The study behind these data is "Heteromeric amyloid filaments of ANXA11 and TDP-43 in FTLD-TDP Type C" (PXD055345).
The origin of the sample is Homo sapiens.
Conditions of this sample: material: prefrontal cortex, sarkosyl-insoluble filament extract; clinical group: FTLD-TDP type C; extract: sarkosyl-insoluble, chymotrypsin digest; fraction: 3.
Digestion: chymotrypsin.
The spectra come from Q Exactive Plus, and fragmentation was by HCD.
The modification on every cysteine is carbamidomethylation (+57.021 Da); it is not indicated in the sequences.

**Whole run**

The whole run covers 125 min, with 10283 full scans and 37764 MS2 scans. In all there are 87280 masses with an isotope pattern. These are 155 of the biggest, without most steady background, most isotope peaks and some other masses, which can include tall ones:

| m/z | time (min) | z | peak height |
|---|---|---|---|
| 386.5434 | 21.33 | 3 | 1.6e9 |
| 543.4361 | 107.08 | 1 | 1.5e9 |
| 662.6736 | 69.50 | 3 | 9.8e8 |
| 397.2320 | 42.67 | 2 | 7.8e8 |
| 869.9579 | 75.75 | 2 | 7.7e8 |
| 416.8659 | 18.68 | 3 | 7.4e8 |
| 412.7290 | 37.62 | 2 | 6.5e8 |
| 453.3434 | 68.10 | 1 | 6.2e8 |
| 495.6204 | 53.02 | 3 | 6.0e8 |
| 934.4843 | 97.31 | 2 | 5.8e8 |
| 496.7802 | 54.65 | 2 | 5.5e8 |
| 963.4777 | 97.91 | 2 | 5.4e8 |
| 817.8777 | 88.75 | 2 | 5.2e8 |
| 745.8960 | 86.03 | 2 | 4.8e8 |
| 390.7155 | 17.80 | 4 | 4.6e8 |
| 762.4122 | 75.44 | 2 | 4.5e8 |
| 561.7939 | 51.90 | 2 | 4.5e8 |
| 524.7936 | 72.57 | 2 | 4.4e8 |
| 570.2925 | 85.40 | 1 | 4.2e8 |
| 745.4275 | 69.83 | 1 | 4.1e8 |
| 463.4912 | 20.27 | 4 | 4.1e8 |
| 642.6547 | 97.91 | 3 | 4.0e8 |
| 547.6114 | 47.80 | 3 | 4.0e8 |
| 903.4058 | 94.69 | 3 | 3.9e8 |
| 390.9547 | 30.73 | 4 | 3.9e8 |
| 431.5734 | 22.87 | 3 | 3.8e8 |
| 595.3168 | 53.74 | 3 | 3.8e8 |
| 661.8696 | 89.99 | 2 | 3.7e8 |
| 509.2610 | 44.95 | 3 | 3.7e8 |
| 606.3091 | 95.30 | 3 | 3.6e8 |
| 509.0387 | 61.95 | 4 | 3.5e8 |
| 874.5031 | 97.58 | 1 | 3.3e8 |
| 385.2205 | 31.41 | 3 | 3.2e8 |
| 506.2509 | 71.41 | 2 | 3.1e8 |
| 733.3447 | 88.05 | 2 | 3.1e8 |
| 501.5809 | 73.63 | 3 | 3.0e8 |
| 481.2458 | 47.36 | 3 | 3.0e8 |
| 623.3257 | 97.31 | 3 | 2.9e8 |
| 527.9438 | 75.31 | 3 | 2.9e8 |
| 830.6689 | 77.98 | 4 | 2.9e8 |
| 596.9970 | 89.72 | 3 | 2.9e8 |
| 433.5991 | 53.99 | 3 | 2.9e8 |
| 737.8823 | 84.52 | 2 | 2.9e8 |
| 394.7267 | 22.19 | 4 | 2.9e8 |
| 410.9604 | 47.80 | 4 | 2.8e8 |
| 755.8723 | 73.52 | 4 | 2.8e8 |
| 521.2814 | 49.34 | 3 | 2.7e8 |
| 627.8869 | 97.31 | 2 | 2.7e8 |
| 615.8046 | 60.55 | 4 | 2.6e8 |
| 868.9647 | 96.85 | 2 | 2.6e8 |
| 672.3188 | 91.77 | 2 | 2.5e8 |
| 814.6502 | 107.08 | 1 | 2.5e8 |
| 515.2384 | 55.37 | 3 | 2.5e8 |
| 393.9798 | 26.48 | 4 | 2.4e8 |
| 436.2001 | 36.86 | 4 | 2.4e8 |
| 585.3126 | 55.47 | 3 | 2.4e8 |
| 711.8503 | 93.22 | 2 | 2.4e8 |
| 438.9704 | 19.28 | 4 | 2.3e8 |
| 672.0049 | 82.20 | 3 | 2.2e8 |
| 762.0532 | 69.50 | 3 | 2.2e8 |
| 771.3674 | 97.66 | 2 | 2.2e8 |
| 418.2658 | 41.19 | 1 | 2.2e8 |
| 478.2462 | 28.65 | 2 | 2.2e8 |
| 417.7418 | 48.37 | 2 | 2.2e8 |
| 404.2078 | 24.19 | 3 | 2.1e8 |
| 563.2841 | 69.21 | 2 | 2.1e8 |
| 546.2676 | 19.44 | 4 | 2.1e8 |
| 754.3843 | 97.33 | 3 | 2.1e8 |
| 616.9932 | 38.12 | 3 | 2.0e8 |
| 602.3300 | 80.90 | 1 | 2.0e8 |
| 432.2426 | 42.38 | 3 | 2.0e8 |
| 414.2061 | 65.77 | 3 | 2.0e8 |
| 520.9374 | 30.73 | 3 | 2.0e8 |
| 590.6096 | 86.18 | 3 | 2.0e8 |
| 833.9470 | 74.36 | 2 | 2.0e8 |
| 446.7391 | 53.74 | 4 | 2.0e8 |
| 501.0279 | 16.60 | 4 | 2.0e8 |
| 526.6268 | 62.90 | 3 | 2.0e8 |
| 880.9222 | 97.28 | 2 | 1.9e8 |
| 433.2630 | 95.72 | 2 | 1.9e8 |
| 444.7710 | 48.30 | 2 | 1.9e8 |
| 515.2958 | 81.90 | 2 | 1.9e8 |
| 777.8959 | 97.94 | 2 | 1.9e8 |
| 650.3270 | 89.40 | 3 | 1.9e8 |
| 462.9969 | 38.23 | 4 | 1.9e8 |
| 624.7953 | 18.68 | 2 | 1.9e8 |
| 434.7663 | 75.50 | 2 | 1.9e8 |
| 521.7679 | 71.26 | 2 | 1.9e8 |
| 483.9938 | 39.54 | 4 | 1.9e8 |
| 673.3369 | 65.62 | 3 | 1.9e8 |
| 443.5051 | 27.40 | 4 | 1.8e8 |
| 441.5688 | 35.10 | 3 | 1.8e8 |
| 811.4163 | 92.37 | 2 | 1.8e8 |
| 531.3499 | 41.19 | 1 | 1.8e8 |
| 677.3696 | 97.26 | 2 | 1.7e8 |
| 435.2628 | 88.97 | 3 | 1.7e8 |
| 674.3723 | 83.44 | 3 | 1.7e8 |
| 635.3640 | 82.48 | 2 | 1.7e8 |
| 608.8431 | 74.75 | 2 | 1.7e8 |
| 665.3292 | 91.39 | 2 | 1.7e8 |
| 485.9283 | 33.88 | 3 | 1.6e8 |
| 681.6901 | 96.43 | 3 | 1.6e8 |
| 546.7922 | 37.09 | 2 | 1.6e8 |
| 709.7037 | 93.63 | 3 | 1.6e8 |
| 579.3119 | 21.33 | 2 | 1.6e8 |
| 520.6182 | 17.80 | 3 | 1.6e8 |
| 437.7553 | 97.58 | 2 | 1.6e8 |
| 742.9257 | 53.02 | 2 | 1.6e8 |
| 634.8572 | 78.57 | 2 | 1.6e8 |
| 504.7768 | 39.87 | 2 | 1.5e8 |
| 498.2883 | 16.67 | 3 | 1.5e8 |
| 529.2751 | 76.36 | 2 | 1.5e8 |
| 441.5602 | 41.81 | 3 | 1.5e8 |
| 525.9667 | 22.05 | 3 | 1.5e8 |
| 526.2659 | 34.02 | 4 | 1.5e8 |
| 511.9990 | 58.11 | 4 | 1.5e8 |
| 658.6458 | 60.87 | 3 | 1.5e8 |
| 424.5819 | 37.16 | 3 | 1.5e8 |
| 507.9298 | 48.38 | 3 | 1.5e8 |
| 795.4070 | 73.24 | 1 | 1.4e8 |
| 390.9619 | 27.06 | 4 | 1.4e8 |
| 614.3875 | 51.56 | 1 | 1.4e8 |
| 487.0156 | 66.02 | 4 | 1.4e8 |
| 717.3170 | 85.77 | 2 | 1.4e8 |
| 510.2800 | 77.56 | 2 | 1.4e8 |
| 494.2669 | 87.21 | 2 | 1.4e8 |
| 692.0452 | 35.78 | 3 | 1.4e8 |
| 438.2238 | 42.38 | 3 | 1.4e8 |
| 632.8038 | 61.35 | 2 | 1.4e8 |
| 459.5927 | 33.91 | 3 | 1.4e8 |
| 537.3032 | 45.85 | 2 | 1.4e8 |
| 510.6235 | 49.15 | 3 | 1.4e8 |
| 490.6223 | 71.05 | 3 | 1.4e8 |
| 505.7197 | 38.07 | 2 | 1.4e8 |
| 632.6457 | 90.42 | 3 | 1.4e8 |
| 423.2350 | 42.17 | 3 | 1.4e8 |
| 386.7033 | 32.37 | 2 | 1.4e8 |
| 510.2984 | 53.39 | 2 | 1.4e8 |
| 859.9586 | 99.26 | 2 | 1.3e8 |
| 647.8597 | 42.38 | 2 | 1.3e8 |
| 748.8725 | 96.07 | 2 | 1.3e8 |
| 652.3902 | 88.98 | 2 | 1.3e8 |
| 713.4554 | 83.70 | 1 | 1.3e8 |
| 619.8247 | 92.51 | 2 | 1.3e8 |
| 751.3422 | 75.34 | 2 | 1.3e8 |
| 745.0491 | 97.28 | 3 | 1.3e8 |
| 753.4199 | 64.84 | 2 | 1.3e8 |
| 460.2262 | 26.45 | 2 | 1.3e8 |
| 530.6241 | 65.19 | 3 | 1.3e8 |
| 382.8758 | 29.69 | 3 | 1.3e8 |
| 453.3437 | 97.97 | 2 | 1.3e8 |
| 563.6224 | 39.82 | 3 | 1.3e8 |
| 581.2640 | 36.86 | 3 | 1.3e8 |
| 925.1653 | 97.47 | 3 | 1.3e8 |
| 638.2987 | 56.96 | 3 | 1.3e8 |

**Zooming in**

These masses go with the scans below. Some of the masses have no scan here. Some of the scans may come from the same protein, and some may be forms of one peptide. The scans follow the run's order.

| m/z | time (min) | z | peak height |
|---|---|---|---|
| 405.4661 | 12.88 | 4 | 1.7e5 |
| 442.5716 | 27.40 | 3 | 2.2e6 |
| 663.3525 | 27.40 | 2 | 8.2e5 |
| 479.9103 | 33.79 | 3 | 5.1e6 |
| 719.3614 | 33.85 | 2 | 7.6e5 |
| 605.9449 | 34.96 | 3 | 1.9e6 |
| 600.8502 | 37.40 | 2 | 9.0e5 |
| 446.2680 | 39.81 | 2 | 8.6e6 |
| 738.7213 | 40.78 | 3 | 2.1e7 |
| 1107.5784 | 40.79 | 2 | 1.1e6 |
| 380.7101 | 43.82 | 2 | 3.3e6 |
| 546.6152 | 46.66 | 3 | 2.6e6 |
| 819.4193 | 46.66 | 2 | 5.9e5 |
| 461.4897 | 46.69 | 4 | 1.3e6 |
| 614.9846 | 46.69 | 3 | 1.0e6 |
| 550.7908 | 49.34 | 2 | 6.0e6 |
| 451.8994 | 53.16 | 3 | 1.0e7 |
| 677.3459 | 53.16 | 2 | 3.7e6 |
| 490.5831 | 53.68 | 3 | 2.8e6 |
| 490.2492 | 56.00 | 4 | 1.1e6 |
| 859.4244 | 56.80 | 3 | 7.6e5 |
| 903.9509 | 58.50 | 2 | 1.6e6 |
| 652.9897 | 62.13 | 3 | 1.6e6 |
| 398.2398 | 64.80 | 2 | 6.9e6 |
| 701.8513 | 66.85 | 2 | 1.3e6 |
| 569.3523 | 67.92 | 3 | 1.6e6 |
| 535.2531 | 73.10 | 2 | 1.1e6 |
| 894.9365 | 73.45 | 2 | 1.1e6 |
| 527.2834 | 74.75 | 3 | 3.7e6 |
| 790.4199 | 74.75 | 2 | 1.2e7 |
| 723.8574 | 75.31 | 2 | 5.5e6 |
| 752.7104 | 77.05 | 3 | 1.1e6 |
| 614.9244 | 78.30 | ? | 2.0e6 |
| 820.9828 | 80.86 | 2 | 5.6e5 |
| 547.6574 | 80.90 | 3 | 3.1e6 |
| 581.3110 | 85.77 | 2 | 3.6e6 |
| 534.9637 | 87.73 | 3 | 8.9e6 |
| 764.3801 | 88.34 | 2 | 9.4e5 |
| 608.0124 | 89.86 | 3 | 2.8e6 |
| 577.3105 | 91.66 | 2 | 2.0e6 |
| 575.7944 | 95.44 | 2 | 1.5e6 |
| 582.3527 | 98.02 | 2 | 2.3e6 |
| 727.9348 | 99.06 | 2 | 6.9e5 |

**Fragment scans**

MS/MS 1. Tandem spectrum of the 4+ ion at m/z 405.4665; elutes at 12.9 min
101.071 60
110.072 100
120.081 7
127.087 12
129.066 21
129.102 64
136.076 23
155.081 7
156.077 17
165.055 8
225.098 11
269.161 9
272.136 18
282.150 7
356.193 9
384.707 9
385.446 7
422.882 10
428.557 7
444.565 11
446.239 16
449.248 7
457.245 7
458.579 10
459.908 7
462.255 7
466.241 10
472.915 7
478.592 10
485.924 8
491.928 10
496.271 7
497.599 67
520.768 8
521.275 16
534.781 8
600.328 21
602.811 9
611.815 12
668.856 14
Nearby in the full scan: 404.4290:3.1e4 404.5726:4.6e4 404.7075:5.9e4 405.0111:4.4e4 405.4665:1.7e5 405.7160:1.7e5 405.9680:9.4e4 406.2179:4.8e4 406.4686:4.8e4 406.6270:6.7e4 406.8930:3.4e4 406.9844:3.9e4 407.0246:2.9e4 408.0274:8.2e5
Best candidate: GAGPHVKRGSNTTSHL (prob. 95%)
Peak annotations: a2 (101.07); imm. H (110.07); internal-GP-CO (127.09); b2 (129.07); internal-GP (155.08); internal-SH (225.10); y2 (269.16); y3 (356.19); y12(3+) (446.24); y4 (457.25); y13(3+) (478.59); y14(3+) (497.60); y15(3+) (521.28); y11(2+) (600.33); y12(2+) (668.86)

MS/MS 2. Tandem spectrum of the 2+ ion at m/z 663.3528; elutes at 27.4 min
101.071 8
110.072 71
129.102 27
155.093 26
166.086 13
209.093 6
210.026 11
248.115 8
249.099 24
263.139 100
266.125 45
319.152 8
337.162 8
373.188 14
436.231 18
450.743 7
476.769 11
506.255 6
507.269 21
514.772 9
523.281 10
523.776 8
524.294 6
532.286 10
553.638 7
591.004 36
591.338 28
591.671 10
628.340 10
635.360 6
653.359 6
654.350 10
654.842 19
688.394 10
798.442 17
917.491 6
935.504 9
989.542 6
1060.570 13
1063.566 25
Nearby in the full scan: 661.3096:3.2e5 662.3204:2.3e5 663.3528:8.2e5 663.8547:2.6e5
Best candidate: HQAVAKATQQPF (prob. 99%)
Peak annotations: imm. Q (101.07); imm. H (110.07); y1 (166.09); b2-H2O (248.12); b2-NH3 (249.10); y2 (263.14); b2 (266.13); b3-H2O (319.15); b3 (337.16); y3-H2O (373.19); b4 (436.23); b5 (507.27); b10-H2O(2+) (523.28); b10-NH3(2+) (523.78); b10(2+) (532.29); b6 (635.36); parent-H2O(2+) (654.35); parent-NH3(2+) (654.84); b7-H2O (688.39); b9-H2O (917.49); b9 (935.50); y9 (989.54); y10 (1060.57); b10 (1063.57)

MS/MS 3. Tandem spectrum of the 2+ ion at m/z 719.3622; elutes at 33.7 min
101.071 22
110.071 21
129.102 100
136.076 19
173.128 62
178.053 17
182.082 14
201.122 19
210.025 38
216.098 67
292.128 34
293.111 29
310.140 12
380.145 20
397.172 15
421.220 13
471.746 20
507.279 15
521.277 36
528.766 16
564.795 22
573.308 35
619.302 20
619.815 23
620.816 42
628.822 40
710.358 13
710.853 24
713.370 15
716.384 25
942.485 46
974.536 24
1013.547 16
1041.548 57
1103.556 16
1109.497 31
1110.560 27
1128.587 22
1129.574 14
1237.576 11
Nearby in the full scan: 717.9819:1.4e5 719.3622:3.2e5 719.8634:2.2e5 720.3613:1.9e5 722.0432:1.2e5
Best candidate: SLKCRAPEVSQY (prob. 99%)
Peak annotations: imm. Q (101.07); imm. Y (136.08); a2 (173.13); y1 (182.08); b2 (201.12); internal-SQ (216.10); y2-H2O (292.13); y2-NH3 (293.11); y2 (310.14); y3-NH3 (380.15); y3 (397.17); b8(2+) (471.75); b9(2+) (521.28); b10(2+) (564.80); y10(2+) (619.30); b11-H2O(2+) (619.82); b11(2+) (628.82); parent-H2O(2+) (710.36); parent-NH3(2+) (710.85); b6 (716.38); b8 (942.49); a9 (1013.55); b9 (1041.55); y9 (1109.50); b10-H2O (1110.56); b10 (1128.59); y10 (1237.58)

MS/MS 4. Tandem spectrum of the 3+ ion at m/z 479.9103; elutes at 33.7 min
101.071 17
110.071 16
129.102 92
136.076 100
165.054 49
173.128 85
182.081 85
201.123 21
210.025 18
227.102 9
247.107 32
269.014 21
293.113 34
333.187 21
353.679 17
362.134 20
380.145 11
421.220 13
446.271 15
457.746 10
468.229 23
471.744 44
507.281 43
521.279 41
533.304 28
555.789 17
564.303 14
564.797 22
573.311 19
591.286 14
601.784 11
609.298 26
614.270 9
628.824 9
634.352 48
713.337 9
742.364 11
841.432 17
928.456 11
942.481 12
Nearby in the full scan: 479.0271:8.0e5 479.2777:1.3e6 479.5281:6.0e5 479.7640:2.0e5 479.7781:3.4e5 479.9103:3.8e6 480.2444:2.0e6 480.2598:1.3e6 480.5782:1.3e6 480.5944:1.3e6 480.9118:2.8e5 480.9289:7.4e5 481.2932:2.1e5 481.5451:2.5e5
The same neutral mass as scan 3, at another charge and at about the same time. Recurring here: that scan's b2, b8, b8(2+), b9(2+), b10(2+), b11(2+) and y1.
Best candidate: SLKCRAPEVSQY (prob. 90%)
Peak annotations: imm. Q (101.07); imm. Y (136.08); a2 (173.13); y1 (182.08); b2 (201.12); internal-PE (227.10); y2-NH3 (293.11); y3-NH3 (380.15); b8(2+) (471.74); b9(2+) (521.28); b10-H2O(2+) (555.79); b10(2+) (564.80); b11(2+) (628.82); b8 (942.48)

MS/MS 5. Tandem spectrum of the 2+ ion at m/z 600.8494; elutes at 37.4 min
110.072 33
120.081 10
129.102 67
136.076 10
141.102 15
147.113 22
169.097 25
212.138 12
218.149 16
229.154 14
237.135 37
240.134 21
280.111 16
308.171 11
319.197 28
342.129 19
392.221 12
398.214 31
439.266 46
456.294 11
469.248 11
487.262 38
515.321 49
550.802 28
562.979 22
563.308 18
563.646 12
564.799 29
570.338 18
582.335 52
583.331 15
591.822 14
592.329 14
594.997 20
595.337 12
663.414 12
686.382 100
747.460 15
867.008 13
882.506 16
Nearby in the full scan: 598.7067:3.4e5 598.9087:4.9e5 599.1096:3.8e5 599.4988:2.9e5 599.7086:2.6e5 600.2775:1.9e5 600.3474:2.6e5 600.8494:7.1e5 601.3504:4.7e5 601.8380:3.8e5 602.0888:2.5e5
Best candidate: RLLSTDPVTAK (prob. 99%)
Peak annotations: y1-H2O (129.10); y1 (147.11); y2 (218.15); y3 (319.20); b7(2+) (392.22); y5 (515.32); b6 (686.38); b8 (882.51)

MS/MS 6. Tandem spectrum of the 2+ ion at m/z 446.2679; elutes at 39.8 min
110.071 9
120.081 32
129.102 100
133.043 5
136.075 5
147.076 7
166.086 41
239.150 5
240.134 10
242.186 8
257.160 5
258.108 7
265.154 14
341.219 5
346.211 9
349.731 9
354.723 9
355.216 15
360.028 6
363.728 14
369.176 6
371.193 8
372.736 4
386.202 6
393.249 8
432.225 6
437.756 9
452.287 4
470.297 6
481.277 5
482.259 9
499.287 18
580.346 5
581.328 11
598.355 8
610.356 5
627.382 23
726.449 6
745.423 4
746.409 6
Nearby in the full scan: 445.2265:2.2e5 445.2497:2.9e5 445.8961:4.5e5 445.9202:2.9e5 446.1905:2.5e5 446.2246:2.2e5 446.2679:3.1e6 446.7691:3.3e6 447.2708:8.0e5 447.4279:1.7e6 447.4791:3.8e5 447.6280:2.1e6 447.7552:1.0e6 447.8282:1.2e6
Best candidate: KQEIKVF (prob. 99%)
Peak annotations: imm. F (120.08); y1 (166.09); b2-H2O (239.15); b2-NH3 (240.13); internal-IK (242.19); b2 (257.16); internal-QE (258.11); y2 (265.15); b6-H2O(2+) (354.72); b6-NH3(2+) (355.22); b6(2+) (363.73); b3-NH3 (369.18); internal-QEI (371.19); b3 (386.20); y3 (393.25); parent-NH3(2+) (437.76); internal-EIKV (470.30); b4-H2O (481.28); b4-NH3 (482.26); b4 (499.29); b5-NH3 (610.36); b5 (627.38); b6 (726.45); y6-H2O (745.42); y6-NH3 (746.41)

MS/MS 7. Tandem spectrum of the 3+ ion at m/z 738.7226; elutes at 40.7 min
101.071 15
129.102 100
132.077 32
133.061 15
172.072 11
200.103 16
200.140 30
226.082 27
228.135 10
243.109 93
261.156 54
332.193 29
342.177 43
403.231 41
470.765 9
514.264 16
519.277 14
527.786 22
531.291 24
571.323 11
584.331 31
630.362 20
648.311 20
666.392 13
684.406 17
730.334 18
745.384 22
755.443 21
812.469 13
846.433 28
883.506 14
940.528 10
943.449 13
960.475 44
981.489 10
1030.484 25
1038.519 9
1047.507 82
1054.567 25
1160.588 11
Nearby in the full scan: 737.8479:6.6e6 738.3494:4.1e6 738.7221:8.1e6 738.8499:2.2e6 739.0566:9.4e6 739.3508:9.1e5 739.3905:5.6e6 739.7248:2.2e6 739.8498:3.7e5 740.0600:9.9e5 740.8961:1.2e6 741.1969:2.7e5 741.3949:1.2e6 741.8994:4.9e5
Best candidate: NQVKTIAQGNLSNTDVQAAKN (prob. 99%)
Peak annotations: imm. Q (101.07); y1 (133.06); internal-GN (172.07); internal-AQ (200.10); internal-AK (200.14); b2-NH3 (226.08); internal-QV (228.14); b2 (243.11); y2 (261.16); y3 (332.19); b3 (342.18); y4 (403.23); b9(2+) (470.77); y5-NH3 (514.26); b10-NH3(2+) (519.28); b10(2+) (527.79); y5 (531.29); b5 (571.32); b11(2+) (584.33); y6 (630.36); b6-H2O (666.39); b6 (684.41); y7 (745.38); b7 (755.44); y8 (846.43); b8 (883.51); b9 (940.53); y9-NH3 (943.45); y9 (960.48); y10-NH3 (1030.48); y10 (1047.51); b10 (1054.57); y11 (1160.59)

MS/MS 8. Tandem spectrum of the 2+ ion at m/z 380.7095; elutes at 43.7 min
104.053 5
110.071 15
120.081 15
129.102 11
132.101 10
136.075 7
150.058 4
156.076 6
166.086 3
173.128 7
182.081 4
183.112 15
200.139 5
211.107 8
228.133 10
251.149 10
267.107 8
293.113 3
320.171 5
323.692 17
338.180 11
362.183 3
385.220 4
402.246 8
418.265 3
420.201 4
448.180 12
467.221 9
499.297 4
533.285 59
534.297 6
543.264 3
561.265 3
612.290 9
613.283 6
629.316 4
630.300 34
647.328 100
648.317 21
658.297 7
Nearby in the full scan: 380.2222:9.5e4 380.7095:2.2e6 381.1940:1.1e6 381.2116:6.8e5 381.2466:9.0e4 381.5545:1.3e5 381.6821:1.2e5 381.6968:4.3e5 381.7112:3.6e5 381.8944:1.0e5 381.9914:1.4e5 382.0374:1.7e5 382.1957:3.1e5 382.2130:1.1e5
Best candidate: LNMRGGL (prob. 99%)
Peak annotations: imm. M (104.05); y1 (132.10); a2 (200.14); b2-NH3 (211.11); b2 (228.13); y4-NH3 (385.22); y4 (402.25); y5 (533.29); b6-NH3 (612.29); b6 (629.32); y6-NH3 (630.30); y6 (647.33)

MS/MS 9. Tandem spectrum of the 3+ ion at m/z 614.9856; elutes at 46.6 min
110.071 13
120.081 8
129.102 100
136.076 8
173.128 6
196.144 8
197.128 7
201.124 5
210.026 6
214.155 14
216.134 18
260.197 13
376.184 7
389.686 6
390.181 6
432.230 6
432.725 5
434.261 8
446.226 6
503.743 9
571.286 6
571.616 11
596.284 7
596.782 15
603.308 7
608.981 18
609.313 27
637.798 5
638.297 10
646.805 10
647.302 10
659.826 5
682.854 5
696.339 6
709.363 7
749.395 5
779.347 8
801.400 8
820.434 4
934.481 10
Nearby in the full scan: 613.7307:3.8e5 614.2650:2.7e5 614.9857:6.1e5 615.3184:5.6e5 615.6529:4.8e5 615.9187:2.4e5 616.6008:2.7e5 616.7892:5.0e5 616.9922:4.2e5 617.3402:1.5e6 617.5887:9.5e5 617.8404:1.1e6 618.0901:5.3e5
Best candidate: QIKECHLNADTVSSKL (prob. 90%)
Peak annotations: imm. H (110.07); internal-TV-CO (173.13); internal-TV (201.12); a2 (214.16); internal-SK (216.13); y2 (260.20); b6-H2O(2+) (389.69); b6-NH3(2+) (390.18); y4 (434.26); b7-H2O(2+) (446.23); b8-NH3(2+) (503.74); b10-H2O(2+) (596.28); b10-NH3(2+) (596.78); parent-H2O(3+) (608.98); parent-NH3(3+) (609.31); b11-H2O(2+) (646.81); b11-NH3(2+) (647.30); b12-H2O(2+) (696.34); y7 (749.40); b6-NH3 (779.35); y14(2+) (801.40); y8 (820.43); y9 (934.48)

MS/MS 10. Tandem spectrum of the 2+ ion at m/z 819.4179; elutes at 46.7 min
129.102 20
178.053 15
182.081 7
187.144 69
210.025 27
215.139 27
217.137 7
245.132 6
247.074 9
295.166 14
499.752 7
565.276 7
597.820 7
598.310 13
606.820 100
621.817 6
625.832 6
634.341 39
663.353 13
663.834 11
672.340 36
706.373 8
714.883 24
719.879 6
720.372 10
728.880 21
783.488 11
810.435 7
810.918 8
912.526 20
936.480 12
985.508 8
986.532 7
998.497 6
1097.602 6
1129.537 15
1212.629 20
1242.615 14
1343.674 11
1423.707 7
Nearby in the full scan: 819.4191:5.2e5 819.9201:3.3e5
Best candidate: TIAKRNVEGQDMLY (prob. 99%)
Peak annotations: y1 (182.08); a2 (187.14); b2 (215.14); internal-ML-CO (217.14); internal-ML (245.13); internal-DM (247.07); y2 (295.17); b11-H2O(2+) (597.82); b11-NH3(2+) (598.31); b11(2+) (606.82); b12(2+) (672.34); b13-H2O(2+) (719.88); b13-NH3(2+) (720.37); b13(2+) (728.88); b7 (783.49); b8 (912.53); b10 (1097.60); b11 (1212.63); b12 (1343.67); y12 (1423.71)

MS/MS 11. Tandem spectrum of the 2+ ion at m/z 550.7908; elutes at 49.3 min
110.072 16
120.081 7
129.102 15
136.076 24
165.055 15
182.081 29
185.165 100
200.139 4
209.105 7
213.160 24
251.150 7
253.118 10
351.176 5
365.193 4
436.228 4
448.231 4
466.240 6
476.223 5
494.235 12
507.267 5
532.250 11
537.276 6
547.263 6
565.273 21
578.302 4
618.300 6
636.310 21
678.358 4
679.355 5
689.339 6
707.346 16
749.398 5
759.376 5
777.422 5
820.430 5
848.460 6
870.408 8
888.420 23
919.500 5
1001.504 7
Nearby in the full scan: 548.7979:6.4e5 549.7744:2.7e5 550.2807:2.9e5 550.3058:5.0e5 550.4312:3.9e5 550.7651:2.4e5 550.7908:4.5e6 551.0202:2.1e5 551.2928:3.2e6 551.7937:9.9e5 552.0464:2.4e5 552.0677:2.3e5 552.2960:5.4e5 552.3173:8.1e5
Best candidate: VIENLHAAAY (prob. 99%)
Peak annotations: imm. H (110.07); imm. Y (136.08); y1 (182.08); a2 (185.17); internal-HA (209.11); b2 (213.16); internal-LH (251.15); y2 (253.12); internal-HAAA (351.18); internal-NLH (365.19); internal-NLHA (436.23); internal-ENLH (494.24); y5 (532.25); y7 (759.38); b7 (777.42); b8 (848.46); y8-H2O (870.41); y8 (888.42); b9 (919.50); y9 (1001.50)

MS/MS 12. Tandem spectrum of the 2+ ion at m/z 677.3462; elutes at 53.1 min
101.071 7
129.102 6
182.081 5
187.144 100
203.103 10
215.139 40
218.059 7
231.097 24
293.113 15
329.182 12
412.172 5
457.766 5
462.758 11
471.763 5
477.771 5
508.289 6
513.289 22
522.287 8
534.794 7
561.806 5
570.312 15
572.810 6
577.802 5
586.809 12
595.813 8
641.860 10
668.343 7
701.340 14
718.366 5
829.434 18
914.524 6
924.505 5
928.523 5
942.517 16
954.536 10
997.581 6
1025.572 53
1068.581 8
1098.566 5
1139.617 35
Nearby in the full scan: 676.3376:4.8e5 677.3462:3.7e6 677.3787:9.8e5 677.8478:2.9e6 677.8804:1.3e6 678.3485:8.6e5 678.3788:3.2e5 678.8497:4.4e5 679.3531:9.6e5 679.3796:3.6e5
Best candidate: GCIRVDKITEY (prob. 99%)
Peak annotations: y1 (182.08); b2 (218.06); y2-H2O (293.11); y3 (412.17); b8-H2O(2+) (462.76); b8(2+) (471.76); b9(2+) (522.29); b10-H2O(2+) (577.80); b10(2+) (586.81); parent-H2O(2+) (668.34); b6 (701.34); b7 (829.43); a8 (914.52); b8-H2O (924.51); b8 (942.52)

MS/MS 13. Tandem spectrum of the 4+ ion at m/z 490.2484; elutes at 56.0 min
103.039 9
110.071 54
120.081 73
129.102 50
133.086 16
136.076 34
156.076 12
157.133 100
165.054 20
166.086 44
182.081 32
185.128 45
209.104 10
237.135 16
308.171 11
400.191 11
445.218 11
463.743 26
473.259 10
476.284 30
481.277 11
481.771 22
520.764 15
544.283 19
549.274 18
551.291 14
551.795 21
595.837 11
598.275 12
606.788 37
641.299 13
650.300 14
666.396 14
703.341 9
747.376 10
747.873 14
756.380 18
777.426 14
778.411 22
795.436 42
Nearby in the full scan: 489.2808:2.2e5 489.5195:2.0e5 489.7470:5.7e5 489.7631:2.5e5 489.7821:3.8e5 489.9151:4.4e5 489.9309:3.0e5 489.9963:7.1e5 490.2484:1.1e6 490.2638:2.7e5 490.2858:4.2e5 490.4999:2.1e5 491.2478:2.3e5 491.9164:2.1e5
Best candidate: RGGEIREQNGDSLVHAAF via the M+2 peak (prob. 99%)
Peak annotations: imm. H (110.07); imm. F (120.08); y1 (166.09); internal-HA (209.10); internal-VH (237.14); internal-VHA (308.17); b4 (400.19); y4 (445.22); b8(2+) (463.74); b9(2+) (520.76); y5 (544.28); b10(2+) (549.27); b11-NH3(2+) (598.28); b11(2+) (606.79); b12-H2O(2+) (641.30); b12(2+) (650.30); b14-H2O(2+) (747.38); b14-NH3(2+) (747.87); b14(2+) (756.38)

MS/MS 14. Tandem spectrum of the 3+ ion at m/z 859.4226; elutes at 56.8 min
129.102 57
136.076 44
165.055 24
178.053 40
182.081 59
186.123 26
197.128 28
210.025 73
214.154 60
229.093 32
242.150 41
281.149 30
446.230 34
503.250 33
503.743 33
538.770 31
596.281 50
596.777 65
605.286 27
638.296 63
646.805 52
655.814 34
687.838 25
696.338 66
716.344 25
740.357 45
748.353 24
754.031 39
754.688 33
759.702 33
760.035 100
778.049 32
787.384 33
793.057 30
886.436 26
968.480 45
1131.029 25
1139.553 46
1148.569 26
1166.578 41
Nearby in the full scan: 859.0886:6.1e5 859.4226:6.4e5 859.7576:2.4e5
Best candidate: QIKECHLNADTVSSKLQNNNVY via the M+1 peak (prob. 90%)
Peak annotations: imm. Y (136.08); y1 (182.08); a2 (214.15); internal-NN (229.09); b2 (242.15); y2 (281.15); b7-H2O(2+) (446.23); b8-H2O(2+) (503.25); b8-NH3(2+) (503.74); b9-H2O(2+) (538.77); b10-H2O(2+) (596.28); b10-NH3(2+) (596.78); b10(2+) (605.29); b11-H2O(2+) (646.81); b11(2+) (655.81); b12-H2O(2+) (696.34); b17-NH3(2+) (968.48); b20-NH3(2+) (1139.55); y10-H2O (1148.57); y10 (1166.58)

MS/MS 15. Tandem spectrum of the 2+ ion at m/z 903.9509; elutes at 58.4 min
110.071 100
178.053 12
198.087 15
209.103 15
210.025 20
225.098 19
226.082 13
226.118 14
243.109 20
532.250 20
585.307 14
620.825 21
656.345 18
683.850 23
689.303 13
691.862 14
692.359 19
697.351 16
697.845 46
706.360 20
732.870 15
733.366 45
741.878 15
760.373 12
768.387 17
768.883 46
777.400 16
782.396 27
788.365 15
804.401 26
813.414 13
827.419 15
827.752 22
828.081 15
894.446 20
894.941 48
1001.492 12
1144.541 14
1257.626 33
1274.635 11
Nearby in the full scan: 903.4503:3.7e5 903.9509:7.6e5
Best candidate: QNPQTHVIENLHAAAY via the M+1 peak (prob. 90%)
Peak annotations: imm. H (110.07); internal-HA (209.10); b2-H2O (225.10); b2-NH3 (226.08); internal-PQ (226.12); b2 (243.11); y5 (532.25); b6-NH3 (689.30); b12-H2O(2+) (697.35); b12-NH3(2+) (697.85); b12(2+) (706.36); b13-H2O(2+) (732.87); b13-NH3(2+) (733.37); b13(2+) (741.88); b14-H2O(2+) (768.39); b14-NH3(2+) (768.88); b14(2+) (777.40); y14(2+) (782.40); b7-NH3 (788.37); b15-NH3(2+) (804.40); parent-H2O(2+) (894.45); parent-NH3(2+) (894.94); y9 (1001.49); b10-NH3 (1144.54); b11-NH3 (1257.63); b11 (1274.64)

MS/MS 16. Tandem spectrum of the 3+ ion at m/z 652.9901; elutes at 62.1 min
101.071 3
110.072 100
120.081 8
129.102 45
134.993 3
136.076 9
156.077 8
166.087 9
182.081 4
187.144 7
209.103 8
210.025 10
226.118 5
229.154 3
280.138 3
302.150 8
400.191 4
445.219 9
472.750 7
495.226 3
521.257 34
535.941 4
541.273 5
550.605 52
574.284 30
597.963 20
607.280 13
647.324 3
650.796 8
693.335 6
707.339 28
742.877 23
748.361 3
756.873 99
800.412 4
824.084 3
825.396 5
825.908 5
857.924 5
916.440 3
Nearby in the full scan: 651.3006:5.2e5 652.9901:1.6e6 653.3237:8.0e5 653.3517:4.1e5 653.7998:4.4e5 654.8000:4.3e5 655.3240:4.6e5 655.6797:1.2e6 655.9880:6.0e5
Best candidate: RGGEIREQN[Deamidated]GDSLVHAAF (prob. 85%)
Peak annotations: imm. Q (101.07); imm. H (110.07); imm. F (120.08); y1 (166.09); internal-HA (209.10); internal-HAA (280.14); b4 (400.19); y4 (445.22); b9(2+) (521.26); b11(2+) (607.28); b12(2+) (650.80); b13(2+) (707.34); b14-NH3(2+) (748.36); b14(2+) (756.87); b15(2+) (825.40)

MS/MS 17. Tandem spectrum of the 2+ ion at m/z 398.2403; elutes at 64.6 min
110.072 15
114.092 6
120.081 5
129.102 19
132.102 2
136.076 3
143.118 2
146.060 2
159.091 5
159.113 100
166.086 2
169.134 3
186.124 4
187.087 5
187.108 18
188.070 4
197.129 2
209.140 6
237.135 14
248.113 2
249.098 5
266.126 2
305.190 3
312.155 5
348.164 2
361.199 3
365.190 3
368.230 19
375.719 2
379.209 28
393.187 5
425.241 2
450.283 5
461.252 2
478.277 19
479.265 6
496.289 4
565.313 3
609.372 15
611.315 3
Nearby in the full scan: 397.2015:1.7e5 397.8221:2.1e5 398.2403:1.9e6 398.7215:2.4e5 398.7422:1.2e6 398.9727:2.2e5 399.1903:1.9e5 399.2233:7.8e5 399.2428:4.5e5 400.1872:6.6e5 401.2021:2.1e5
Best candidate: SVLQHVL (prob. 99%)
Peak annotations: imm. H (110.07); y1-H2O (114.09); y1 (132.10); a2 (159.11); b2 (187.11); internal-HV-CO (209.14); internal-HV (237.14); internal-QH (266.13); y5(2+) (305.19); internal-QHV (365.19); y3 (368.23); internal-LQH (379.21); y4-H2O (478.28); y4-NH3 (479.27); y4 (496.29); b5 (565.31); y5 (609.37)

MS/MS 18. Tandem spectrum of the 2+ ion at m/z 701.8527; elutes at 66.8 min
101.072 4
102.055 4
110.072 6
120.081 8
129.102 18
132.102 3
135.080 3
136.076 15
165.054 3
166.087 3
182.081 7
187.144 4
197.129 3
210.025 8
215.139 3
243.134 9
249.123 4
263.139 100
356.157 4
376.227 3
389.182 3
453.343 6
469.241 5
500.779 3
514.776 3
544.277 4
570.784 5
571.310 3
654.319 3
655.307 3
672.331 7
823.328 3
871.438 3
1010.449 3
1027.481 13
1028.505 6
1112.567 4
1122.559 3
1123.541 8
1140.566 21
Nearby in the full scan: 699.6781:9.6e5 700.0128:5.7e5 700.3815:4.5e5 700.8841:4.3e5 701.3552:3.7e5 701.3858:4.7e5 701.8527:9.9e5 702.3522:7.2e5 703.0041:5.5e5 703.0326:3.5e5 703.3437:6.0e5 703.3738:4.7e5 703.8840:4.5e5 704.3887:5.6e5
Best candidate: KSVNDQPSGNLPF (prob. 90%)
Peak annotations: imm. Q (101.07); imm. F (120.08); y1 (166.09); y2 (263.14); internal-PSGN (356.16); y3 (376.23); internal-PSGNL (469.24); b5 (544.28); b11(2+) (570.78); b6-H2O (654.32); b6-NH3 (655.31); b6 (672.33); b10-NH3 (1010.45); b10 (1027.48); a11 (1112.57); b11-H2O (1122.56); b11-NH3 (1123.54); b11 (1140.57)

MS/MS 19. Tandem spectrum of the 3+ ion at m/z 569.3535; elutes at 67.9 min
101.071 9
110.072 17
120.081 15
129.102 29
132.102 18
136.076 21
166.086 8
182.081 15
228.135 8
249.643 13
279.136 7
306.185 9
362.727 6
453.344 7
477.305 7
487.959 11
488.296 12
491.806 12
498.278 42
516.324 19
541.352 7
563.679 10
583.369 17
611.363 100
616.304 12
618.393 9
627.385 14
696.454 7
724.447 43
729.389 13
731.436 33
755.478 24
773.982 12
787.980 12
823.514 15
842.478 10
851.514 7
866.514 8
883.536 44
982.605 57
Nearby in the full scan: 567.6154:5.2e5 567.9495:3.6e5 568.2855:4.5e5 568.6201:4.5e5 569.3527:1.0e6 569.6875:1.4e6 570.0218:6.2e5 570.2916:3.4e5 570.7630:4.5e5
Best candidate: RNINLIVQKRPEIL (prob. 99%)
Peak annotations: imm. Q (101.07); y1 (132.10); internal-NI (228.14); b4(2+) (249.64); b5(2+) (306.19); b6(2+) (362.73); y8(2+) (491.81); b4 (498.28); parent-NH3(3+) (563.68); a5 (583.37); b5 (611.36); b10(2+) (618.39); y5 (627.39); a6 (696.45); b6 (724.45); b12(2+) (731.44); y6 (755.48); b13(2+) (787.98); b7 (823.51); y7-NH3 (866.51); y7 (883.54); y8 (982.61)

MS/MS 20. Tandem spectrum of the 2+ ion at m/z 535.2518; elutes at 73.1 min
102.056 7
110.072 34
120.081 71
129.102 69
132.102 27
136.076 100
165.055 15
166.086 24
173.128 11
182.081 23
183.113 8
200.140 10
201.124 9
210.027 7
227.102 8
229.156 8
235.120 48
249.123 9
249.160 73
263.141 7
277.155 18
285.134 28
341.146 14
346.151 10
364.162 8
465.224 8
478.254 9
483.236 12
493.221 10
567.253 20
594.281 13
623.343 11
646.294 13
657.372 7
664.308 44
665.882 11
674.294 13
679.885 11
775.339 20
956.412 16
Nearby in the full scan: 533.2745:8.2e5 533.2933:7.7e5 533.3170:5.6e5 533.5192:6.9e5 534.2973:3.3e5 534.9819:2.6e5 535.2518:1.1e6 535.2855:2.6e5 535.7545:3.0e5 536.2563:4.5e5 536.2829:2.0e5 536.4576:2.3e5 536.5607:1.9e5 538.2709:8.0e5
Best candidate: IYEPHFTY (prob. 99%)
Peak annotations: imm. E (102.06); imm. H (110.07); imm. F (120.08); imm. Y (136.08); y1 (182.08); internal-EP (227.10); internal-PH (235.12); internal-FT (249.12); a2 (249.16); b2 (277.16); internal-HF (285.13); internal-EPH-H2O (346.15); internal-EPH (364.16); internal-PHFT (483.24); y4 (567.25); y5-H2O (646.29); y5 (664.31); y6-H2O (775.34); y7 (956.41)

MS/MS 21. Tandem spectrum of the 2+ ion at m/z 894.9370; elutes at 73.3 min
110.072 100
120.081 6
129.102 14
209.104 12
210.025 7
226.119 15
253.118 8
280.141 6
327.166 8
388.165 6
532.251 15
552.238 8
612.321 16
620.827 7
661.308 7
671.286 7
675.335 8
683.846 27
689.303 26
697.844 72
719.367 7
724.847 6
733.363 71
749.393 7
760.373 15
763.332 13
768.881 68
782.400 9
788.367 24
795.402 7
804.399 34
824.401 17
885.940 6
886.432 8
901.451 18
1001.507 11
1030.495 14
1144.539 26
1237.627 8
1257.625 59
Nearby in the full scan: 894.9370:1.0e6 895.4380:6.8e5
Against scan 11, this peptide measures about 688.29 Da heavier. Recurring here: scan 11's y2, y5 and y9. Moved by the same mass: that scan's b2 to 901.45 (b8 here).
Best candidate: [Gln->pyro-Glu]-QNPQTHVIENLHAAAY (prob. 99%)
Peak annotations: imm. H (110.07); internal-HA (209.10); internal-PQ (226.12); y2 (253.12); internal-HAA (280.14); internal-PQT (327.17); y5 (532.25); b5 (552.24); a6 (661.31); b6-H2O (671.29); b6 (689.30); b12(2+) (697.84); b13-NH3(2+) (724.85); b13(2+) (733.36); b14-NH3(2+) (760.37); b14(2+) (768.88); y14(2+) (782.40); b7 (788.37); b15(2+) (804.40); b8 (901.45); y9 (1001.51); b9 (1030.50); b10 (1144.54); y11 (1237.63); b11 (1257.63)

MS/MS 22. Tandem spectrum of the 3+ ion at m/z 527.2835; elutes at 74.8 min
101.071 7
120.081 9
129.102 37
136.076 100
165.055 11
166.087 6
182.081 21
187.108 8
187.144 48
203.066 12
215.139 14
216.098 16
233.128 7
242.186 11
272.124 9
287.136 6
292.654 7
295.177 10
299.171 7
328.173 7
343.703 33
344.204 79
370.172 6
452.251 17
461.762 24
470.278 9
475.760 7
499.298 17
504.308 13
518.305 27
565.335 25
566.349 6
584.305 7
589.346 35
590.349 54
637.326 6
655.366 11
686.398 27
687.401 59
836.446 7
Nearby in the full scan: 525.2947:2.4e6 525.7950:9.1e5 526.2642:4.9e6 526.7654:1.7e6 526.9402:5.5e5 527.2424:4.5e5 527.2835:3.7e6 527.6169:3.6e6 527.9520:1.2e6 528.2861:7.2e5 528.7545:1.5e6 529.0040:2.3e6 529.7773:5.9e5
Best candidate: TISQATAAGDVIKAAY (prob. 90%)
Peak annotations: imm. Q (101.07); imm. Y (136.08); y1 (182.08); a2 (187.14); b2 (215.14); internal-GDV (272.12); internal-SQA (287.14); y4 (452.25); y5 (565.34); b6-H2O (584.31); y8 (836.45)

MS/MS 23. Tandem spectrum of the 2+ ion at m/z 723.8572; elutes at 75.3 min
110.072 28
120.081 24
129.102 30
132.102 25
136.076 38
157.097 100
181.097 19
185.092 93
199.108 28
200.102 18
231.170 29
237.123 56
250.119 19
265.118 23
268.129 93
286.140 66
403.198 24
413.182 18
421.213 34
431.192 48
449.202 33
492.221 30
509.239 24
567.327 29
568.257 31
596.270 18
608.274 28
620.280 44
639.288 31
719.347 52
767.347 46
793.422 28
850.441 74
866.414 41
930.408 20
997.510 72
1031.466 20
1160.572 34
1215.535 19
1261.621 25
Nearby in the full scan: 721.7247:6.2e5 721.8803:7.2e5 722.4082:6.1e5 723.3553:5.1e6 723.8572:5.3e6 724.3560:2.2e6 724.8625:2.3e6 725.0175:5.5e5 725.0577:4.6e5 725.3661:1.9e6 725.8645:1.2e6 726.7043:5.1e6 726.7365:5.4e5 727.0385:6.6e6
Best candidate: SPTYFGPEHAQVL via the M+1 peak (prob. 99%)
Peak annotations: imm. H (110.07); imm. F (120.08); y1 (132.10); imm. Y (136.08); a2 (157.10); internal-PT-H2O (181.10); b2 (185.09); internal-PT (199.11); internal-AQ (200.10); y2 (231.17); internal-TY-CO (237.12); internal-TY (265.12); b3-H2O (268.13); b3 (286.14); b4-H2O (431.19); b4 (449.20); internal-PTYF (509.24); y5 (567.33); b5 (596.27); b11(2+) (608.27); y7 (793.42); y8 (850.44); y9 (997.51); y10 (1160.57); b11 (1215.54); y11 (1261.62)

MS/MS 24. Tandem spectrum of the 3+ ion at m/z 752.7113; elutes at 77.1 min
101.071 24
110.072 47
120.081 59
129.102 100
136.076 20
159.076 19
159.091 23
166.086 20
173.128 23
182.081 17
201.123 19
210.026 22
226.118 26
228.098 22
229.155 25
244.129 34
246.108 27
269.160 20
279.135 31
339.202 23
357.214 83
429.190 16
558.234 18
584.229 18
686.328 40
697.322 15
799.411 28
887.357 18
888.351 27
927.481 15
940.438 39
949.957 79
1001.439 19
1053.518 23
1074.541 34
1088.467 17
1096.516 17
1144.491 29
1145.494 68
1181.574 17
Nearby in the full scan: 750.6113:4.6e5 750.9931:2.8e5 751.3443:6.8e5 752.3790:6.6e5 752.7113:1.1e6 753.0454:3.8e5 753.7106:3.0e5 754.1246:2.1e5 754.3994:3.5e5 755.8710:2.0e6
Best candidate: KDIPNENELQFQIKECHL via the M+1 peak (prob. 99%)
Peak annotations: imm. Q (101.07); imm. H (110.07); imm. F (120.08); b2-H2O (226.12); b2 (244.13); y2 (269.16); b3-H2O (339.20); b3 (357.21); y3 (429.19); y4 (558.23); internal-PNENE (584.23); y5 (686.33); y6 (799.41); y7 (927.48); b8 (940.44); y15(2+) (949.96); b9 (1053.52); y8 (1074.54); b10 (1181.57)

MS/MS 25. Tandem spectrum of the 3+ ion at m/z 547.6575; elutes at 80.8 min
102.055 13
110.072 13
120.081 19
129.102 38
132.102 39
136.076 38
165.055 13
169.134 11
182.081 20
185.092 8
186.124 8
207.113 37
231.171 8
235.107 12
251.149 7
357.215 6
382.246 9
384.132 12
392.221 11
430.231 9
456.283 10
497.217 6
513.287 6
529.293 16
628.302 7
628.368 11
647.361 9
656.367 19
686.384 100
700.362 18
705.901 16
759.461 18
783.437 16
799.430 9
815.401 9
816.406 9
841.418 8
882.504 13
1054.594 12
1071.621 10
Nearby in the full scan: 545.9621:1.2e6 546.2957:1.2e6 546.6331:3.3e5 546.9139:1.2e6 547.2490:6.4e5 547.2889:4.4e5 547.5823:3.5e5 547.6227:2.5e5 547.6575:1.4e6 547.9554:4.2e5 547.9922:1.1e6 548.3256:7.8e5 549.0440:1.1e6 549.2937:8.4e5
Relative to scan 5, the neutral mass is about 440.27 Da heavier. The peaks in common include scan 5's b6, b7(2+) and b8. Shifted by that mass: scan 5's y3 to 759.46 (y7 here).
Best candidate: RLLSTDPVTAKEVVL (prob. 99%)
Peak annotations: imm. E (102.06); y1 (132.10); y2 (231.17); internal-KEV (357.22); b7(2+) (392.22); internal-TAKE (430.23); internal-KEVV (456.28); b12-H2O(2+) (647.36); b12(2+) (656.37); b6 (686.38); b13(2+) (705.90); y7 (759.46); b7 (783.44); b8 (882.50); b10 (1054.59)

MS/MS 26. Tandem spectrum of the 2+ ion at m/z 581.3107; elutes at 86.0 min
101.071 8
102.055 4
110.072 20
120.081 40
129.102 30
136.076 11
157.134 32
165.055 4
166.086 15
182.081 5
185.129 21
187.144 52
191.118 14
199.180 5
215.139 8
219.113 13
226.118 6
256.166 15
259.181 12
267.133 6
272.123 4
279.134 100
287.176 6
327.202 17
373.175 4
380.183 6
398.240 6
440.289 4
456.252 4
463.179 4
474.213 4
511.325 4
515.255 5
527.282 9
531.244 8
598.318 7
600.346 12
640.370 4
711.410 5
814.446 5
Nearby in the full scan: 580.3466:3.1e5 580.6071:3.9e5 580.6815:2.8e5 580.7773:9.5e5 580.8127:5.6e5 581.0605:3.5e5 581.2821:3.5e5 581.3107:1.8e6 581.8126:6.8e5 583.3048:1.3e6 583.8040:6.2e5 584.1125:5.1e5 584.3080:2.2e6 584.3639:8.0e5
Best candidate: AIAALAEAATPY (prob. 99%)
Peak annotations: imm. E (102.06); imm. Y (136.08); a2 (157.13); y1 (182.08); b2 (185.13); b3 (256.17); internal-AEA (272.12); y2 (279.13); b4 (327.20); internal-EAAT (373.18); y3 (380.18); b5 (440.29); b6 (511.33); b7 (640.37); b8 (711.41)

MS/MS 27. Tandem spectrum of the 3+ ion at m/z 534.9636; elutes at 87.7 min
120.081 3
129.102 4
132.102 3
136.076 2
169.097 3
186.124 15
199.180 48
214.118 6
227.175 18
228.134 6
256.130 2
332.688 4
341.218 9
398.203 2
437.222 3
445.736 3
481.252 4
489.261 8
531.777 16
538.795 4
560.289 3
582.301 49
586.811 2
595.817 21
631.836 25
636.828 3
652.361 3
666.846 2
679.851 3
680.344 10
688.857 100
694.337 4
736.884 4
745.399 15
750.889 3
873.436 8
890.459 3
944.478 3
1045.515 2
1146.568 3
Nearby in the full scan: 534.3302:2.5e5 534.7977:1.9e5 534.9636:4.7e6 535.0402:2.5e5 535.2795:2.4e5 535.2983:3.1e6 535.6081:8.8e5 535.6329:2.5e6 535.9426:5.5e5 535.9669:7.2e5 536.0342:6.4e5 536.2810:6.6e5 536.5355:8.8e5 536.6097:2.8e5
Best candidate: LLNVTTAPEFRRW (prob. 99%)
Peak annotations: imm. F (120.08); internal-AP (169.10); internal-NV-CO (186.12); a2 (199.18); internal-NV (214.12); b2 (227.18); internal-LN (228.13); y4(2+) (332.69); b3 (341.22); y6-NH3(2+) (437.22); y6(2+) (445.74); y7(2+) (481.25); y8(2+) (531.78); y9(2+) (582.30); y10(2+) (631.84); y11-H2O(2+) (679.85); y11-NH3(2+) (680.34); y11(2+) (688.86); y12-NH3(2+) (736.88); y12(2+) (745.40); y6-NH3 (873.44); y6 (890.46); y7-NH3 (944.48); y8-NH3 (1045.52); y9-NH3 (1146.57)

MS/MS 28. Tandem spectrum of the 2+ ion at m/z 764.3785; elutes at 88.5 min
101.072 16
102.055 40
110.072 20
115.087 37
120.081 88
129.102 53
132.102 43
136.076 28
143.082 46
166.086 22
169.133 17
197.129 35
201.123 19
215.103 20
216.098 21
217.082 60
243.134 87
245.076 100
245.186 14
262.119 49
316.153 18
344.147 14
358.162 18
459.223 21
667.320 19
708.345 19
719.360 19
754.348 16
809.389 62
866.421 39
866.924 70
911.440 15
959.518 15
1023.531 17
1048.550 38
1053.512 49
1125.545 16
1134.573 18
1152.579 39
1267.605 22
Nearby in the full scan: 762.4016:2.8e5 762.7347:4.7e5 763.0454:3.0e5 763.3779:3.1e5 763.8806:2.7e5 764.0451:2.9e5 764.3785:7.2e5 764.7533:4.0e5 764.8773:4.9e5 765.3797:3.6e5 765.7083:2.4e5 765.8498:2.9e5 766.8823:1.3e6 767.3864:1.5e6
Best candidate: AASGNLGHTPFVDEL (prob. 99%)
Peak annotations: imm. E (102.06); imm. H (110.07); a2 (115.09); imm. F (120.08); y1 (132.10); b2 (143.08); internal-VD (215.10); internal-ASG (216.10); internal-DE-CO (217.08); y2-H2O (243.13); internal-DE (245.08); internal-VDE (344.15); y3-H2O (358.16); internal-PFVD (459.22); b8 (708.35); y6 (719.36); b9 (809.39); b11 (1053.51); b12-H2O (1134.57); b12 (1152.58); b13 (1267.61)

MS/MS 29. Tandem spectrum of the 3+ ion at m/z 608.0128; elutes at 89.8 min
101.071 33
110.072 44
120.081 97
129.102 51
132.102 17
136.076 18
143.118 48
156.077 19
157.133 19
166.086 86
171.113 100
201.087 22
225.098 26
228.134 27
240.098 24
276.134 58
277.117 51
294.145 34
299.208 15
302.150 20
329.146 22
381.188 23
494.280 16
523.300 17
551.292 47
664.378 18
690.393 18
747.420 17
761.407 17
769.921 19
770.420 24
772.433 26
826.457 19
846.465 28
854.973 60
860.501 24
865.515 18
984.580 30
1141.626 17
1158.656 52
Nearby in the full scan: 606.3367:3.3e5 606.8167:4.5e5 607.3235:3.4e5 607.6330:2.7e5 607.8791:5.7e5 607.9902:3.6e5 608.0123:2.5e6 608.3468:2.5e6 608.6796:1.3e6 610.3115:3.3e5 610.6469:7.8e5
Best candidate: IGLGVSHPVLKQVAEQF (prob. 90%)
Peak annotations: imm. Q (101.07); imm. H (110.07); imm. F (120.08); a2 (143.12); y1 (166.09); b2 (171.11); internal-AE (201.09); internal-SH (225.10); internal-QV (228.13); y2-H2O (276.13); y2-NH3 (277.12); y2 (294.15); internal-AEQ (329.15); internal-GVSH (381.19); b7 (664.38); y14-NH3(2+) (761.41); y14(2+) (769.92); y14(2+) 13C (770.42); y15(2+) (826.46); y16-NH3(2+) (846.47); y16(2+) (854.97); b9 (860.50); y10-NH3 (1141.63); y10 (1158.66)

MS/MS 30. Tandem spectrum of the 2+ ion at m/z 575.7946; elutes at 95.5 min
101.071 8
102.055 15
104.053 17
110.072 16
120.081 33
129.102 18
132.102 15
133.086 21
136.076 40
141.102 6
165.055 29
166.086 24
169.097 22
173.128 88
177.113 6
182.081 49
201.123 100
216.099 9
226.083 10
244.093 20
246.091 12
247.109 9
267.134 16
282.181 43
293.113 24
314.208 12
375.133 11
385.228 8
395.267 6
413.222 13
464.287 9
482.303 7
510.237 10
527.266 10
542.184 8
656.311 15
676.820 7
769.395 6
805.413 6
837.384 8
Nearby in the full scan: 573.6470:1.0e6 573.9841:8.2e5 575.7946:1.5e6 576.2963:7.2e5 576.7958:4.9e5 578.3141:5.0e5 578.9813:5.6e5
Best candidate: TVLPALMNEY (prob. 90%)
Peak annotations: imm. E (102.06); imm. M (104.05); imm. Y (136.08); internal-PA-CO (141.10); internal-PA (169.10); a2 (173.13); y1 (182.08); b2 (201.12); internal-NE-CO (216.10); internal-NE-H2O (226.08); internal-NE (244.09); internal-MN (246.09); internal-LPA (282.18); y2-H2O (293.11); b3 (314.21); internal-MNE (375.13); internal-LPAL (395.27); internal-PALM (413.22); b5-H2O (464.29); internal-PALMN (527.27); internal-PALMNE (656.31); y7 (837.38)

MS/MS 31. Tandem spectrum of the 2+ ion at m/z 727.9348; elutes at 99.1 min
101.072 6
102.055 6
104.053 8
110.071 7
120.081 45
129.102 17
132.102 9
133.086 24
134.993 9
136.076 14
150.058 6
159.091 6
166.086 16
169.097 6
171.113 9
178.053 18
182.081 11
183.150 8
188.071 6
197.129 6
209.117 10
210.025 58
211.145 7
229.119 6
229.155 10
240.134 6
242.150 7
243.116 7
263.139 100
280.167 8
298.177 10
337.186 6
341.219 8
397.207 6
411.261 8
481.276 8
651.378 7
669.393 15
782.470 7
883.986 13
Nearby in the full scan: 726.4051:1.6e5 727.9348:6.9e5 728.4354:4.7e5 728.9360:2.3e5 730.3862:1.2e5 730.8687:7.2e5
Best candidate: AVVASALGIPSLLPF (prob. 90%)
Peak annotations: imm. F (120.08); y1 (166.09); b2 (171.11); internal-ALG (242.15); y2 (263.14); internal-IPS-H2O (280.17); internal-IPS (298.18); b4 (341.22); internal-IPSL (411.26); b6-H2O (481.28); b8-H2O (651.38); b8 (669.39); b9 (782.47)

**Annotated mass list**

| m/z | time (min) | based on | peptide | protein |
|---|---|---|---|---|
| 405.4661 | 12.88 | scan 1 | GAGPHVKRGSNTTSHL | UQCRC2 |
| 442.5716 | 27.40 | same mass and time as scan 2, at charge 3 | HQAVAKATQQPF | UQCRC2 |
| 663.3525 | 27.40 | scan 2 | HQAVAKATQQPF | UQCRC2 |
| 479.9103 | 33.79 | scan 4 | SLKCRAPEVSQY | AP2B1 |
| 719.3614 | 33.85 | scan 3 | SLKCRAPEVSQY | AP2B1 |
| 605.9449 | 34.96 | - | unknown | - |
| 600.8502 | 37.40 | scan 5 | RLLSTDPVTAK | AP2B1 |
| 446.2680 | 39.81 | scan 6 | KQEIKVF | AP2B1 |
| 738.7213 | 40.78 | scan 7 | NQVKTIAQGNLSNTDVQAAKN | UQCRC2 |
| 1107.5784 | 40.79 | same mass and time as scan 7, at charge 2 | NQVKTIAQGNLSNTDVQAAKN | UQCRC2 |
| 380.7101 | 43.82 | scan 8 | LNMRGGL | UQCRC2 |
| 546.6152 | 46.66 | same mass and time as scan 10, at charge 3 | TIAKRNVEGQDMLY | AP2B1 |
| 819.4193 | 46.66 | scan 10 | TIAKRNVEGQDMLY | AP2B1 |
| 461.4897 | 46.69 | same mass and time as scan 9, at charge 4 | QIKECHLNADTVSSKL | AP2B1 |
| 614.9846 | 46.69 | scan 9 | QIKECHLNADTVSSKL | AP2B1 |
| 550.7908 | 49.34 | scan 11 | VIENLHAAAY | UQCRC2 |
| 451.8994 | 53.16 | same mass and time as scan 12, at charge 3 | GCIRVDKITEY | AP2B1 (or a close relative) |
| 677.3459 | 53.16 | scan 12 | GCIRVDKITEY | AP2B1 (or a close relative) |
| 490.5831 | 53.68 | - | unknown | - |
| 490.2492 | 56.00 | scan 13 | RGGEIREQNGDSLVHAAF via the M+2 peak | UQCRC2 |
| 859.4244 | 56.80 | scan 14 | QIKECHLNADTVSSKLQNNNVY via the M+1 peak | AP2B1 |
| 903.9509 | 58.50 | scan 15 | QNPQTHVIENLHAAAY via the M+1 peak | UQCRC2 |
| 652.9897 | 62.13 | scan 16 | RGGEIREQN[Deamidated]GDSLVHAAF | UQCRC2 |
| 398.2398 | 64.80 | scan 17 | SVLQHVL | UQCRC2 |
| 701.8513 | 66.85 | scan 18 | KSVNDQPSGNLPF | SF3B1 |
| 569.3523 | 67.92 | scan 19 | RNINLIVQKRPEIL | AP2B1 (or a close relative) |
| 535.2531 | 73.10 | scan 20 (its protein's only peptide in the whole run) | IYEPHFTY | DMTN (rests on one peptide) |
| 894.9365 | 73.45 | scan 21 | [Gln->pyro-Glu]-QNPQTHVIENLHAAAY | UQCRC2 |
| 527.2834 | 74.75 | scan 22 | TISQATAAGDVIKAAY | UQCRC2 |
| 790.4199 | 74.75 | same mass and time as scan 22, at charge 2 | TISQATAAGDVIKAAY | UQCRC2 |
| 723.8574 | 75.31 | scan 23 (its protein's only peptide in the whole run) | SPTYFGPEHAQVL via the M+1 peak | DMXL1 (rests on one peptide) |
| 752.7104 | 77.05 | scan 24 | KDIPNENELQFQIKECHL via the M+1 peak | AP2B1 |
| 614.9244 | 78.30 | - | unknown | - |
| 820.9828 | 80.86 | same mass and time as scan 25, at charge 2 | RLLSTDPVTAKEVVL | AP2B1 |
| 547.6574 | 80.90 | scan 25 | RLLSTDPVTAKEVVL | AP2B1 |
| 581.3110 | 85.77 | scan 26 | AIAALAEAATPY | SF3B1 |
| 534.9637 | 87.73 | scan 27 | LLNVTTAPEFRRW | UQCRC2 |
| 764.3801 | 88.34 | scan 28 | AASGNLGHTPFVDEL | UQCRC2 |
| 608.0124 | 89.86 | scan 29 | IGLGVSHPVLKQVAEQF | UQCRC2 |
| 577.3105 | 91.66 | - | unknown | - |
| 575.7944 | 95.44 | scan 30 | TVLPALMNEY | SF3B1 |
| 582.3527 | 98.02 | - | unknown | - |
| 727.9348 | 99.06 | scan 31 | AVVASALGIPSLLPF | SF3B1 |

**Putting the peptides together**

- Scans 1, 2, 7, 8, 11, 13, 15, 16, 17, 21, 22, 27, 28 and 29: 12 peptides of Cytochrome b-c1 complex subunit 2, mitochondrial (UQCRC2, P22695). These scans cover residues 137-149, 167-182, 221-244, 254-271, 287-321, 340-376 and 439-453 of its 453 residues.
- Scans 3, 4, 5, 6, 9, 10, 12, 14, 19, 24 and 25: 10 peptides of AP-2 complex subunit beta (AP2B1, P63010). These scans cover residues 111-121, 304-324, 528-542, 842-888 and 915-926 of its 937 residues. 2 of the peptides could also come from a close relative.
- Scans 18, 26, 30 and 31: 4 peptides of Splicing factor 3B subunit 1 (SF3B1, O75533). These scans cover residues 454-466, 633-647, 708-719 and 1127-1136 of its 1304 residues.